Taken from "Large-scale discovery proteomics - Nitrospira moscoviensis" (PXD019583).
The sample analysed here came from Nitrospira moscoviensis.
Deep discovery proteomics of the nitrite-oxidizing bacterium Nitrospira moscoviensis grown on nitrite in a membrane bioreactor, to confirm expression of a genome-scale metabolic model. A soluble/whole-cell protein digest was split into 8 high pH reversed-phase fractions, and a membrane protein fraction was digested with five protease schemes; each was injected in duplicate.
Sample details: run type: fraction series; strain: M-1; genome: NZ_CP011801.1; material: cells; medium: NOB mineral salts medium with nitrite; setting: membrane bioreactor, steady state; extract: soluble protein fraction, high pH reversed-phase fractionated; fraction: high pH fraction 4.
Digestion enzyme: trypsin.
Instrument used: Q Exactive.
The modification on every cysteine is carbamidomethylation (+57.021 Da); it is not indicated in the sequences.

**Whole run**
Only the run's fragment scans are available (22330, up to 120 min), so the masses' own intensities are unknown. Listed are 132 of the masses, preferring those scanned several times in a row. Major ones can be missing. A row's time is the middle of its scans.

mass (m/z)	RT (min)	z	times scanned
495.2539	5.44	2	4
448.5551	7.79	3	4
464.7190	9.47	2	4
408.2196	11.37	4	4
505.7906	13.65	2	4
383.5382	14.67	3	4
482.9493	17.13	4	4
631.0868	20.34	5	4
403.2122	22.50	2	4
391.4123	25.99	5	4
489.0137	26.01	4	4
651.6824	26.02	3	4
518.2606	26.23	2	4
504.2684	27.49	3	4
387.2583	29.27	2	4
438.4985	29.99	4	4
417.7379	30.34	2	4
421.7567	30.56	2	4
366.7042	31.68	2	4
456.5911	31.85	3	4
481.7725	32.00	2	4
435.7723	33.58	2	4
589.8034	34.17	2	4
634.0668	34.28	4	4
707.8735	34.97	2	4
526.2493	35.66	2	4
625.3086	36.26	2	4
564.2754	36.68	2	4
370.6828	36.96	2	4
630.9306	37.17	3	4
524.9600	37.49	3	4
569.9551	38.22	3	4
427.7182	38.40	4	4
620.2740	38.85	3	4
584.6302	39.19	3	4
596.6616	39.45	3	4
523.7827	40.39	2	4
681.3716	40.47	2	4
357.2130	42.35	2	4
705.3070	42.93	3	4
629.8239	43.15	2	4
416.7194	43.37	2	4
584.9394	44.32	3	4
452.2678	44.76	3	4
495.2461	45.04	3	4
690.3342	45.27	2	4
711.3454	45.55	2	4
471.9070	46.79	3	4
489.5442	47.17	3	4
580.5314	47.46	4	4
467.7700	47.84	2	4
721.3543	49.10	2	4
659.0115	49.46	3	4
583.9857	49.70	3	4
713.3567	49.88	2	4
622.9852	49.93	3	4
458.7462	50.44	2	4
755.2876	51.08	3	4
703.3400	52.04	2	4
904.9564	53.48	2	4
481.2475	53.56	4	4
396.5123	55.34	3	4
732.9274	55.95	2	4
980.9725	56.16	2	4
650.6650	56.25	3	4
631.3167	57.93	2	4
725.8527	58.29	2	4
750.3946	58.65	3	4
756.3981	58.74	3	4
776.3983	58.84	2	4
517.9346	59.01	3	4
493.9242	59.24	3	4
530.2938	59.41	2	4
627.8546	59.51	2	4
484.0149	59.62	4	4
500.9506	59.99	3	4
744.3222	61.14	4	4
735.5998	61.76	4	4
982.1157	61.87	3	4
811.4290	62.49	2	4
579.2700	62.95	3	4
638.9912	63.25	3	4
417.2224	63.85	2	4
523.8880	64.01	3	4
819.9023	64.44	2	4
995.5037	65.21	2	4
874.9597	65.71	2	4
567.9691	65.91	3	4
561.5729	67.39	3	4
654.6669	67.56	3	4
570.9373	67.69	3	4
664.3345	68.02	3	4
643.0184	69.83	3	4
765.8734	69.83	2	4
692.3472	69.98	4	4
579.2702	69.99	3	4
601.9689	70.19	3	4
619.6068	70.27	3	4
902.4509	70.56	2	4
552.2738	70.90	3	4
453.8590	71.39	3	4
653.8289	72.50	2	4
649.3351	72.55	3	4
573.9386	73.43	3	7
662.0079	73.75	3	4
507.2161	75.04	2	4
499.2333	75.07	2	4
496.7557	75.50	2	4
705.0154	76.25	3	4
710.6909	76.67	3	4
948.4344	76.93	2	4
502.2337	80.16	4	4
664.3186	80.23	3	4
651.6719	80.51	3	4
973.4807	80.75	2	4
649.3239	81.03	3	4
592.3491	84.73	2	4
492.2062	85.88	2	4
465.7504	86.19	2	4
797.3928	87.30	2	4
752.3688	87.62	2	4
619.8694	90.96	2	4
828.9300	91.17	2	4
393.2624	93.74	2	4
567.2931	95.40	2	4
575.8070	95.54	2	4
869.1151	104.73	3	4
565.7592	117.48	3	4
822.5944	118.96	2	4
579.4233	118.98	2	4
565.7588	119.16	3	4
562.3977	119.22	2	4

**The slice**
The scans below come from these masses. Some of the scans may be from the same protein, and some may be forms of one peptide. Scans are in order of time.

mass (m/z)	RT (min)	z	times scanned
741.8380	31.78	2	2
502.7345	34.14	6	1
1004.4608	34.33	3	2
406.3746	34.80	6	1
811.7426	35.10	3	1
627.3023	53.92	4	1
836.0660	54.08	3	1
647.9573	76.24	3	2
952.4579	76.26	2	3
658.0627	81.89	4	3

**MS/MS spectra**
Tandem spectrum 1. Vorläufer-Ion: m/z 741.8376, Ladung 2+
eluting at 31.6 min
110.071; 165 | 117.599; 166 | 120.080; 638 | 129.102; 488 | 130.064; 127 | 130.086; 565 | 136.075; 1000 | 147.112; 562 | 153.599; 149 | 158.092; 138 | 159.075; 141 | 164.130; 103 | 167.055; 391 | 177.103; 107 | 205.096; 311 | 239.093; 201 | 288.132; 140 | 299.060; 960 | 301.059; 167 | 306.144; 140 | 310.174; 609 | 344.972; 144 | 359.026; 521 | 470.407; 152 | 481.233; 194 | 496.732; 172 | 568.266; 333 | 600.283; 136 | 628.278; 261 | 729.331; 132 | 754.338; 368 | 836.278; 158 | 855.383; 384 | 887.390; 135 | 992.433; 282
Shortlist:
#1 FGTGQHTW(ox)AGNYK: tentative
Fragment matches: 136.075 Imm-Y, 120.080 Imm-F, 310.174 y2, 130.086 y1-NH3, 147.112 y1, 129.102 y1-H2O, 855.383 y7, 754.338 y6, 205.096 b2, 992.433 y8, 628.278 b6, 481.233 y4, 496.732 y8++, 110.071 Imm-H, 159.075 internal-GT, 288.132 b3-H2O, 306.144 b3, 600.283 a6, 729.331 b7, 177.103 a2

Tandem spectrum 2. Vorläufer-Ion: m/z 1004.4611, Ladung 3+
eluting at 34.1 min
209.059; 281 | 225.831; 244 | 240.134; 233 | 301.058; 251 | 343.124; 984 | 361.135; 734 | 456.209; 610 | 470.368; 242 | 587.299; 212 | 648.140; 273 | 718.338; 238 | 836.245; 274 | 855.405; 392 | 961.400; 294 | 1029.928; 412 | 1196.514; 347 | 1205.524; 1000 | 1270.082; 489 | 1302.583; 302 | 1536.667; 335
Shortlist:
#1 DSGTIKPAAIHNGEGTCHYFHQTENAR: tentative
Fragment matches: 1205.524 y21++, 343.124 b4-H2O, 361.135 b4, 456.209 b5-H2O, 855.405 y7, 1196.514 y21-H2O++, 1302.583 y10, 718.338 y6, 240.134 internal-PAA

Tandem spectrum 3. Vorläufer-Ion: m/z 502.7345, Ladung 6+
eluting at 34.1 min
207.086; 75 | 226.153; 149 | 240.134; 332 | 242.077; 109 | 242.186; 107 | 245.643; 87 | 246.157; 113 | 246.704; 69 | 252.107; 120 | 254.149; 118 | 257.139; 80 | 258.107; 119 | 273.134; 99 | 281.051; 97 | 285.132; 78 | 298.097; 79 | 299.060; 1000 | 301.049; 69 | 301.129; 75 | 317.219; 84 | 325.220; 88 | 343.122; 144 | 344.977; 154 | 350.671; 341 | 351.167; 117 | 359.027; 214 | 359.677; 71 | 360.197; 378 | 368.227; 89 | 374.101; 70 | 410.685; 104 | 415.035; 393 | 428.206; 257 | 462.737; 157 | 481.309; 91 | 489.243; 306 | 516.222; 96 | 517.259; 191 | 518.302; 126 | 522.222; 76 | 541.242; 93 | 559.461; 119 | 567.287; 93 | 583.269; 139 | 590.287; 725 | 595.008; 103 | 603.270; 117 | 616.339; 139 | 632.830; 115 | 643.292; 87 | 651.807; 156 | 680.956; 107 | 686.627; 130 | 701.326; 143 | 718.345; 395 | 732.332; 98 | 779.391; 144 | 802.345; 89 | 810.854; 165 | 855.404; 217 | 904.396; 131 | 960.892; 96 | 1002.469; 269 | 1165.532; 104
Shortlist:
#1 DSGTIKPAAIHNGEGTCHYFHQTENAR: firm
Fragment matches: 590.287 y5, 718.345 y6, 360.197 y3, 350.671 y6-H2O++, 240.134 internal-PAA, 489.243 y4, 1002.469 y8, 428.206 y7++, 855.404 y7, 517.259 b16+++, 810.854 y13++, 651.807 y10++, 226.153 internal-KP, 343.122 b4-H2O, 701.326 y6-NH3, 583.269 y9++, 686.627 y17+++, 252.107 internal-HN, 351.167 y6-NH3++, 246.157 y2, 242.077 b3-H2O, 242.186 internal-IK, 1165.532 y9, 273.134 internal-HY-CO, 960.892 y16++, 802.345 y13-NH3++, 368.227 internal-KPAA, 643.292 y10-NH3++, 257.139 internal-FH-CO, 298.097 internal-CH, 285.132 internal-FH, 301.129 internal-HY, 359.677 y6++

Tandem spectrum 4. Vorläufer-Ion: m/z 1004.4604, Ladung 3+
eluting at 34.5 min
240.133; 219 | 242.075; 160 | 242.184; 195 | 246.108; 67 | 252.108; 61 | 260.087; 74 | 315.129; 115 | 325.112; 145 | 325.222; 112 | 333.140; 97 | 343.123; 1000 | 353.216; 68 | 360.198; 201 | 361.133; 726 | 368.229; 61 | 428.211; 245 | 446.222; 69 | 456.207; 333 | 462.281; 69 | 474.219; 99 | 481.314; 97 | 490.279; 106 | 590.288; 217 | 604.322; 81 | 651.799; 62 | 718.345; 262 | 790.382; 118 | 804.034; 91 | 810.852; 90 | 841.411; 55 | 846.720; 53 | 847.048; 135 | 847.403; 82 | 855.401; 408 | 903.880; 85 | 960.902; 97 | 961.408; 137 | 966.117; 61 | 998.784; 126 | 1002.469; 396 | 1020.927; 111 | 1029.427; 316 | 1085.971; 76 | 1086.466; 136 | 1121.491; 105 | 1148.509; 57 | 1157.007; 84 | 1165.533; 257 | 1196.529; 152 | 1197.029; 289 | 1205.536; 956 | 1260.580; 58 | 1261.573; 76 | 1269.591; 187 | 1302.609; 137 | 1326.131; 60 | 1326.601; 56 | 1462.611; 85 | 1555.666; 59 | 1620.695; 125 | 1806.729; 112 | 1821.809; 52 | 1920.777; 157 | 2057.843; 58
Same neutral mass as scan 3, in a different charge state and at about the same time. Shared peaks include scan 3's y6, y7, y7++, y8, y9, y10++, y13++ and y16++.
Shortlist:
#1 DSGTIKPAAIHNGEGTCHYFHQTENAR: firm
Fragment matches: 343.123 b4-H2O, 1205.536 y21++, 361.133 b4, 855.401 y7, 1002.469 y8, 456.207 b5-H2O, 1029.427 y17++, 1197.029 y21-NH3++, 718.345 y6, 1165.533 y9, 428.211 y7++, 240.133 internal-PAA, 590.288 y5, 360.198 y3, 242.184 internal-IK, 1269.591 y22++, 242.075 b3-H2O, 1920.777 y16, 1196.529 y21-H2O++, 1302.609 y10, 961.408 y16++ iso1, 1086.466 y18++ iso1, 998.784 p-NH3+++, 1620.695 y13, 315.129 internal-ENA, 1020.927 y17-NH3++, 490.279 internal-PAAIH, 1121.491 y19++, 474.219 b5, 333.140 a4, 960.902 y16++, 810.852 y13++, 1462.611 y11, 903.880 y15++, 1157.007 y20++, 604.322 internal-PAAIHN, 1085.971 y18++, 260.087 b3, 446.222 a5, 353.216 internal-PAAI, 246.108 internal-SGT, 651.799 y10++, 966.117 y26+++, 368.229 internal-KPAA, 252.108 internal-HN, 1326.131 y23++, 2057.843 y17, 1260.580 y22-H2O++, 1148.509 y9-NH3, 1326.601 b24++

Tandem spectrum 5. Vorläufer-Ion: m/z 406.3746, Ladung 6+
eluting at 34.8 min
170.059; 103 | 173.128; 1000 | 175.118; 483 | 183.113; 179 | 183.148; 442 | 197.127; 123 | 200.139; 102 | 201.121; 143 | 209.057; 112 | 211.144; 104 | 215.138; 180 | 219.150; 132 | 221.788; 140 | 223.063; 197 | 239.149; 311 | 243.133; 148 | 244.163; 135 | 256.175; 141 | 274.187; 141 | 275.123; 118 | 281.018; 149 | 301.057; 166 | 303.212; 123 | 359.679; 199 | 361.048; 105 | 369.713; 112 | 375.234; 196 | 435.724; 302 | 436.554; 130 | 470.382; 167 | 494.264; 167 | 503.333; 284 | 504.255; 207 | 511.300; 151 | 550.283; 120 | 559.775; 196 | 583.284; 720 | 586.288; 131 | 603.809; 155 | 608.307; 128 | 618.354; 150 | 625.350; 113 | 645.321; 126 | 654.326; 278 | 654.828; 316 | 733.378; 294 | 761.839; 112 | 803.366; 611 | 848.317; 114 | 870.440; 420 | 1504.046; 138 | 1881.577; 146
Shortlist:
#1 VRPDDYGIPITAQHHDDKTVR: firm
Fragment matches: 173.128 internal-TV-CO, 583.284 b5, 803.366 b7, 175.118 y1, 183.148 internal-IP-CO, 870.440 y7, 654.828 y11++ iso1, 239.149 b2-NH3, 435.724 y7++, 733.378 y6, 503.333 y4, 654.326 y11++, 504.255 y8++, 375.234 y3, 559.775 y9-NH3++, 215.138 internal-IT, 183.113 internal-TV-H2O, 603.809 y10++, 618.354 y5, 201.121 internal-TV, 256.175 b2, 274.187 y2, 436.554 y11+++, 645.321 y11-H2O++, 197.127 internal-IT-H2O, 275.123 internal-HH, 211.144 internal-IP

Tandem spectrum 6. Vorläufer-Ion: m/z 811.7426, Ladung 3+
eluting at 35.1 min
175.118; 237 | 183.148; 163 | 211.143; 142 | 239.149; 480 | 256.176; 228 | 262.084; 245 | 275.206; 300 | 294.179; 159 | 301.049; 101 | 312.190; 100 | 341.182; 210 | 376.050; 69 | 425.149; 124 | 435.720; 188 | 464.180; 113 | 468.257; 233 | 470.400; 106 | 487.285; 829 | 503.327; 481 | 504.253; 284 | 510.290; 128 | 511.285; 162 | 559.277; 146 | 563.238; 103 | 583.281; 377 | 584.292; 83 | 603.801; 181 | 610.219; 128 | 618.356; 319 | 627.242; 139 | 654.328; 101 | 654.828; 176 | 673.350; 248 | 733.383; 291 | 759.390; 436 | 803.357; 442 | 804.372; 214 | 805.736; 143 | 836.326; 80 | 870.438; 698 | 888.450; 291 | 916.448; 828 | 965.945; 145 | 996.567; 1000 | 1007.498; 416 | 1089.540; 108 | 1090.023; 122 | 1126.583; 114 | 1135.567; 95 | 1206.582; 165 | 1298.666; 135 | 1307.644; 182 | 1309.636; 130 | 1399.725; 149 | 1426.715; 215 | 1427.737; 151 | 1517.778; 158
Same neutral mass as scan 5, at another charge and at about the same time. Recurring here: that scan's y4, y5, y6, y7, y7++, y8++, y10++ and y11++.
Shortlist:
#1 VRPDDYGIPITAQHHDDKTVR: firm
Fragment matches: 916.448 b8, 870.438 y7, 503.327 y4, 239.149 b2-NH3, 803.357 b7, 759.390 y13++, 1007.498 y8, 583.281 b5, 618.356 y5, 888.450 a8, 733.383 y6, 504.253 y8++, 175.118 y1, 468.257 b4, 256.176 b2, 1426.715 b13, 435.720 y7++, 1307.644 y11, 603.801 y10++, 1206.582 y10, 183.148 internal-IP-CO, 511.285 internal-PITAQ, 294.179 internal-PIT-H2O, 1517.778 y13, 559.277 y9-H2O++, 965.945 b17++, 805.736 p-H2O+++, 211.143 internal-IP, 1298.666 b12, 1126.583 b10, 1089.540 y19++, 654.328 y11++, 312.190 internal-PIT, 1135.567 y9

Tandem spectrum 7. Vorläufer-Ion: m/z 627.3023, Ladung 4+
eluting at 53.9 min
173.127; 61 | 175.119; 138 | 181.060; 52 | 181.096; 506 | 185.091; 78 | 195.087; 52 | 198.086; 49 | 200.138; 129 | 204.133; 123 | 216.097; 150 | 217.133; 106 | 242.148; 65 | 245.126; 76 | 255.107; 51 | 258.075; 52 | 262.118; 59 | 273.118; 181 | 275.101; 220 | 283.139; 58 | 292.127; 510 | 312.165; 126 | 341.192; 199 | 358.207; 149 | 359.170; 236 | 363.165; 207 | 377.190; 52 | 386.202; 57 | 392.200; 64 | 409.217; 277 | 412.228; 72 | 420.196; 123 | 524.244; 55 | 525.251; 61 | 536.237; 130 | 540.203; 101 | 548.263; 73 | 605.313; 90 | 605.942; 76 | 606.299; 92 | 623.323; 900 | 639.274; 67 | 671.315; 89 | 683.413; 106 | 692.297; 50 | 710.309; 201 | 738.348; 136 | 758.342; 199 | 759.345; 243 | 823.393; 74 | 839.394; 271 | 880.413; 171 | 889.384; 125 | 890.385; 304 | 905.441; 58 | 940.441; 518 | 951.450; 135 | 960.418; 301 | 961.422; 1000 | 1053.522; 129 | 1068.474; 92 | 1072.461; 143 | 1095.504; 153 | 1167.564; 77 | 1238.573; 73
Shortlist:
#1 SGAGLAVHTGEDPFNITTDPNAHGK: tentative
#2 SGAGIAVHTGEDPFNITTDPNAHGK: tentative
Leucine and isoleucine cannot be told apart here.
Fragment matches, taking the likeliest candidate: 623.323 y6, 940.441 y9, 409.217 internal-AVHT, 839.394 y8, 359.170 internal-PFN, 341.192 y3, 273.118 b4, 1095.504 b12, 216.097 b3, 358.207 a5, 738.348 y7, 1053.522 y10, 312.165 y6++, 204.133 y2, 420.196 y8++, 606.299 y6-NH3, 1167.564 y11, 412.228 y4, 242.148 internal-AGL, 283.139 internal-PNA, 386.202 b5, 255.107 b4-H2O, 198.086 b3-H2O

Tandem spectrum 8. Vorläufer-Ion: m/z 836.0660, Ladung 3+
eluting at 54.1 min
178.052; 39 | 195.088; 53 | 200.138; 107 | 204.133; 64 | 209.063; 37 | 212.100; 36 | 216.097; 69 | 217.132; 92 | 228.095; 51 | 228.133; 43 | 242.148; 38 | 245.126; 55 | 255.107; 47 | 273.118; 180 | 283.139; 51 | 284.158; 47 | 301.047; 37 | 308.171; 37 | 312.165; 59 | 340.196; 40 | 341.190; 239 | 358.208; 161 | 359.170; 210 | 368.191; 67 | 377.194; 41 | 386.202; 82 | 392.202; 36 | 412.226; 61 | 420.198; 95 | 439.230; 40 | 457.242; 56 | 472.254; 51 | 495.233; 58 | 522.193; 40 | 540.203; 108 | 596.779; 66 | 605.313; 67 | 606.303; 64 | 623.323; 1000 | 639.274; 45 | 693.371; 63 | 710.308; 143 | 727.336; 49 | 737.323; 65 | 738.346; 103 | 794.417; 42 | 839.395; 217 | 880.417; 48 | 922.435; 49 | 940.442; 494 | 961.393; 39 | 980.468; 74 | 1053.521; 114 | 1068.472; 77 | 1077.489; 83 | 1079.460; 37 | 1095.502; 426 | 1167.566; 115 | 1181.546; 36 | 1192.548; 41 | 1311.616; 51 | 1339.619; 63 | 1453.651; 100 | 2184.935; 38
Shortlist:
#1 SGAGLAVHTGEDPFNITTDPNAHGK: tentative
#2 SGAGIAVHTGEDPFNITTDPNAHGK: tentative
Leucine and isoleucine cannot be told apart here.
Fragment matches, taking the likeliest candidate: 623.323 y6, 940.442 y9, 1095.502 b12, 341.190 y3, 839.395 y8, 359.170 internal-PFN, 273.118 b4, 358.208 a5, 1167.566 y11, 1053.521 y10, 200.138 internal-NI-CO, 738.346 y7, 1453.651 b15, 420.198 y8++, 217.132 internal-PF-CO, 1077.489 b12-H2O, 386.202 b5, 980.468 b11, 216.097 b3, 368.191 b5-H2O, 596.779 b13++, 204.133 y2, 606.303 y6-NH3, 693.371 b8, 1339.619 b14, 412.226 y4, 312.165 y6++, 457.242 b6, 245.126 internal-PF, 195.088 internal-HG, 472.254 internal-PFNI, 1311.616 a14, 283.139 internal-PNA, 922.435 y9-H2O, 727.336 b15++, 255.107 b4-H2O, 228.133 internal-NI, 794.417 b9, 1192.548 b13, 439.230 b6-H2O, 242.148 internal-AGL, 308.171 internal-AVH, 212.100 internal-PN

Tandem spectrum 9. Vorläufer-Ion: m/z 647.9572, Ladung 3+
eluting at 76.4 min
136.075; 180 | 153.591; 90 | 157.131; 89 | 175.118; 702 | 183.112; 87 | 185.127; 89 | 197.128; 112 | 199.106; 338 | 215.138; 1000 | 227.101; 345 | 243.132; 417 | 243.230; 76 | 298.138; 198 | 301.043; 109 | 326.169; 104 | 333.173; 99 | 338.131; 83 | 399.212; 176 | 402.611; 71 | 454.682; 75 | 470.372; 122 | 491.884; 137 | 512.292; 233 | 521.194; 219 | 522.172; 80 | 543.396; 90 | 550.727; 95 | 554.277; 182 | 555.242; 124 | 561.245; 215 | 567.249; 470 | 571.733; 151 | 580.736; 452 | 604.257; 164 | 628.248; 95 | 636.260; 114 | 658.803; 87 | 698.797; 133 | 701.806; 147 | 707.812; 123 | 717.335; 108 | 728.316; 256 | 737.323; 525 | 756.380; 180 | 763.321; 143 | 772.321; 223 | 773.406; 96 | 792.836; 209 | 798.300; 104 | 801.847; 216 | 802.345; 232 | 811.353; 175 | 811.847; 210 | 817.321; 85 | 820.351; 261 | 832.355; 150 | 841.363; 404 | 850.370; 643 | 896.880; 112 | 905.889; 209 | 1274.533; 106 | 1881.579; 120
Shortlist:
#1 IEPEAIEYGENFISHR plus a calcium ion in place of two protons (+37.947 Da), site not determined: good
Fragment matches: 215.138 a2, 175.118 y1, 850.370 y14++, 737.323 y12++, 567.249 y14+++, 580.736 y9++, 243.132 b2, 841.363 y14-H2O++, 227.101 internal-EP, 199.106 internal-EP-CO, 728.316 y12-H2O++, 512.292 y4, 802.345 y13++ iso1, 801.847 y13++, 905.889 y15-H2O++, 792.836 y13-H2O++, 298.138 internal-PEA, 756.380 y6-NH3, 136.075 Imm-Y, 399.212 y3, 571.733 y9-H2O++, 701.806 y11++, 636.260 y10-H2O++, 773.406 y6, 157.131 internal-AI-CO, 185.127 internal-AI

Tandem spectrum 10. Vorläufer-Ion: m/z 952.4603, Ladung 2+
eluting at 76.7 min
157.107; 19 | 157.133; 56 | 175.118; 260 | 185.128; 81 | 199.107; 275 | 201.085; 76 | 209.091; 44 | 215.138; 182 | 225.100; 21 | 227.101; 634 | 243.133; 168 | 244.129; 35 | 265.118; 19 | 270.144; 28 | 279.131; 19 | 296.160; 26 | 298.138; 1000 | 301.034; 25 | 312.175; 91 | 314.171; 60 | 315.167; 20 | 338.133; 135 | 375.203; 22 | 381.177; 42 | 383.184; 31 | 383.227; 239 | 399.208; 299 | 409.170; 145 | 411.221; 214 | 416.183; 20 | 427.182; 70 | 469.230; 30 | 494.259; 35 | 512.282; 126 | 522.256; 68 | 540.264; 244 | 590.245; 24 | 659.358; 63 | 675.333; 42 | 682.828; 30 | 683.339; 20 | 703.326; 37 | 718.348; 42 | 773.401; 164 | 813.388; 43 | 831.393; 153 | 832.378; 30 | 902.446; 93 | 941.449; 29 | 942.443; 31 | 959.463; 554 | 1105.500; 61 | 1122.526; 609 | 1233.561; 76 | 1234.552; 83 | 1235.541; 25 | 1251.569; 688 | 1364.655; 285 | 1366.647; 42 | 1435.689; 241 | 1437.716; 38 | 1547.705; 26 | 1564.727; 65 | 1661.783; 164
Relative to scan 9, the neutral mass is about 37.94 Da lighter. The peaks in common include that scan's b2, y1, y3 and y6. Moved by the same mass, divided by the ion's charge: that scan's y11++ to 682.828, y12++ to 718.348, y14++ to 831.393.
Shortlist:
#1 IEPEAIEYGENFISHR: firm
Fragment matches: 298.138 internal-PEA, 1251.569 y10, 227.101 internal-EP, 1122.526 y9, 959.463 y8, 399.208 y3, 1364.655 y11, 199.107 internal-EP-CO, 175.118 y1, 540.264 b5, 1435.689 y12, 411.221 internal-PEAI, 215.138 a2, 243.133 b2, 773.401 y6, 1661.783 y14, 831.393 y14++, 902.446 y7, 312.175 y2, 1234.552 y10-NH3, 185.128 internal-AI, 1233.561 y10-H2O, 201.085 internal-EA, 427.182 internal-EPEA, 522.256 b5-H2O, 1564.727 y13, 659.358 y5, 1105.500 y9-NH3, 314.171 internal-EAI, 157.133 internal-AI-CO, 209.091 internal-EP-H2O, 718.348 y12++, 703.326 internal-PEAIEY, 942.443 y8-NH3, 469.230 b4, 682.828 y11++, 941.449 y8-H2O, 296.160 internal-EAI-H2O, 1547.705 y13-NH3, 375.203 internal-NFI, 157.107 y1-H2O

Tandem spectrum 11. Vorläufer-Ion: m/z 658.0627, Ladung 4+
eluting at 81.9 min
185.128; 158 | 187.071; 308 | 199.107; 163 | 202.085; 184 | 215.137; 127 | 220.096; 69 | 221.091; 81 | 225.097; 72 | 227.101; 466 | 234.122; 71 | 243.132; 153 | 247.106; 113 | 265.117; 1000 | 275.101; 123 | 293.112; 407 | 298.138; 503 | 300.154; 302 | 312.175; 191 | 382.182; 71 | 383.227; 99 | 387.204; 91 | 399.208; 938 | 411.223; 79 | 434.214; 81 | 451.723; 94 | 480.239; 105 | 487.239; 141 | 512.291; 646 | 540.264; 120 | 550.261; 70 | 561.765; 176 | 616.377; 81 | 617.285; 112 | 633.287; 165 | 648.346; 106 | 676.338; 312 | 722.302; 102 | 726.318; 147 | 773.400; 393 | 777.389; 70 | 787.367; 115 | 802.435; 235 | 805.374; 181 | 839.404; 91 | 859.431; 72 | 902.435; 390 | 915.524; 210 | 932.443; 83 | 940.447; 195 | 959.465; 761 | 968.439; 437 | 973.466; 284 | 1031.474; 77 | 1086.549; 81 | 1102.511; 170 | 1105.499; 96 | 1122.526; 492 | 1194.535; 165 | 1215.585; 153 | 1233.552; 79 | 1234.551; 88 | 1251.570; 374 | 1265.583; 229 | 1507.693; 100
Relative to scan 10, this peptide measures about 725.32 Da heavier. Shared peaks include that scan's y2, y3, y6, y7, y8, y9 and y10. Moved by the same mass: scan 10's b2 to 968.439 (b7 here), b4 to 1194.535 (b9 here), b5 to 1265.583 (b10 here).
Shortlist:
#1 YENYRIEPEAIEYGENFISHR: firm
Fragment matches: 265.117 a2, 399.208 y3, 959.465 y8, 512.291 y4, 298.138 internal-PEA, 1122.526 y9, 227.101 internal-EP, 968.439 b7, 293.112 b2, 773.400 y6, 902.435 y7, 1251.570 y10, 187.071 internal-GE, 1265.583 b10, 940.447 a7, 312.175 y2, 561.765 y9++, 1194.535 b9, 633.287 b10++, 199.107 internal-EP-CO, 185.128 internal-AI, 243.132 internal-IE, 726.318 b5, 215.137 internal-IE-CO, 275.101 b2-H2O, 540.264 internal-PEAIE, 617.285 y10-H2O++, 480.239 y8++, 1507.693 b12, 1105.499 y9-NH3, 451.723 y7++, 387.204 y6++, 839.404 b6, 1234.551 y10-NH3, 221.091 internal-YG, 434.214 internal-NYR, 1233.552 y10-H2O, 411.223 internal-PEAI, 225.097 internal-SH, 382.182 y3-NH3

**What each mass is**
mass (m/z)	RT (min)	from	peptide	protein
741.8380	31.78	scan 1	FGTGQHTW(ox)AGNYK (only a guess)	Putative Nitrite oxidoreductase, alpha subunit (A0A0K2GJY5), if the peptide is right
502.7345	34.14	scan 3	DSGTIKPAAIHNGEGTCHYFHQTENAR	Putative Nitrite oxidoreductase, alpha subunit (A0A0K2GJY5)
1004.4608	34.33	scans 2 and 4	DSGTIKPAAIHNGEGTCHYFHQTENAR	Putative Nitrite oxidoreductase, alpha subunit (A0A0K2GJY5)
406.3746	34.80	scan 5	VRPDDYGIPITAQHHDDKTVR	Putative Nitrite oxidoreductase, alpha subunit (A0A0K2GJY5)
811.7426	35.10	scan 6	VRPDDYGIPITAQHHDDKTVR	Putative Nitrite oxidoreductase, alpha subunit (A0A0K2GJY5)
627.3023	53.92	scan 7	SGAGLAVHTGEDPFNITTDPNAHGK (I or L uncertain)	Putative Nitrite oxidoreductase, alpha subunit (A0A0K2GJY5)
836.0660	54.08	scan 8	SGAGLAVHTGEDPFNITTDPNAHGK (I or L uncertain)	Putative Nitrite oxidoreductase, alpha subunit (A0A0K2GJY5)
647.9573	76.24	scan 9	IEPEAIEYGENFISHR + a calcium ion in place of two protons (+37.947 Da) (site open)	Putative Nitrite oxidoreductase, alpha subunit (A0A0K2GJY5)
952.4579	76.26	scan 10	IEPEAIEYGENFISHR	Putative Nitrite oxidoreductase, alpha subunit (A0A0K2GJY5)
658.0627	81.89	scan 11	YENYRIEPEAIEYGENFISHR	Putative Nitrite oxidoreductase, alpha subunit (A0A0K2GJY5)

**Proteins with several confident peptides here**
- Scans 3, 4, 5, 6, 7, 8, 9, 10 and 11: 5 peptides of Putative Nitrite oxidoreductase, alpha subunit (NITMOv2_4538, A0A0K2GJY5). These scans cover residues 515-541, 578-602, 824-844 and 864-884 of its 1145 residues. Scans 1 and 2 may belong here too.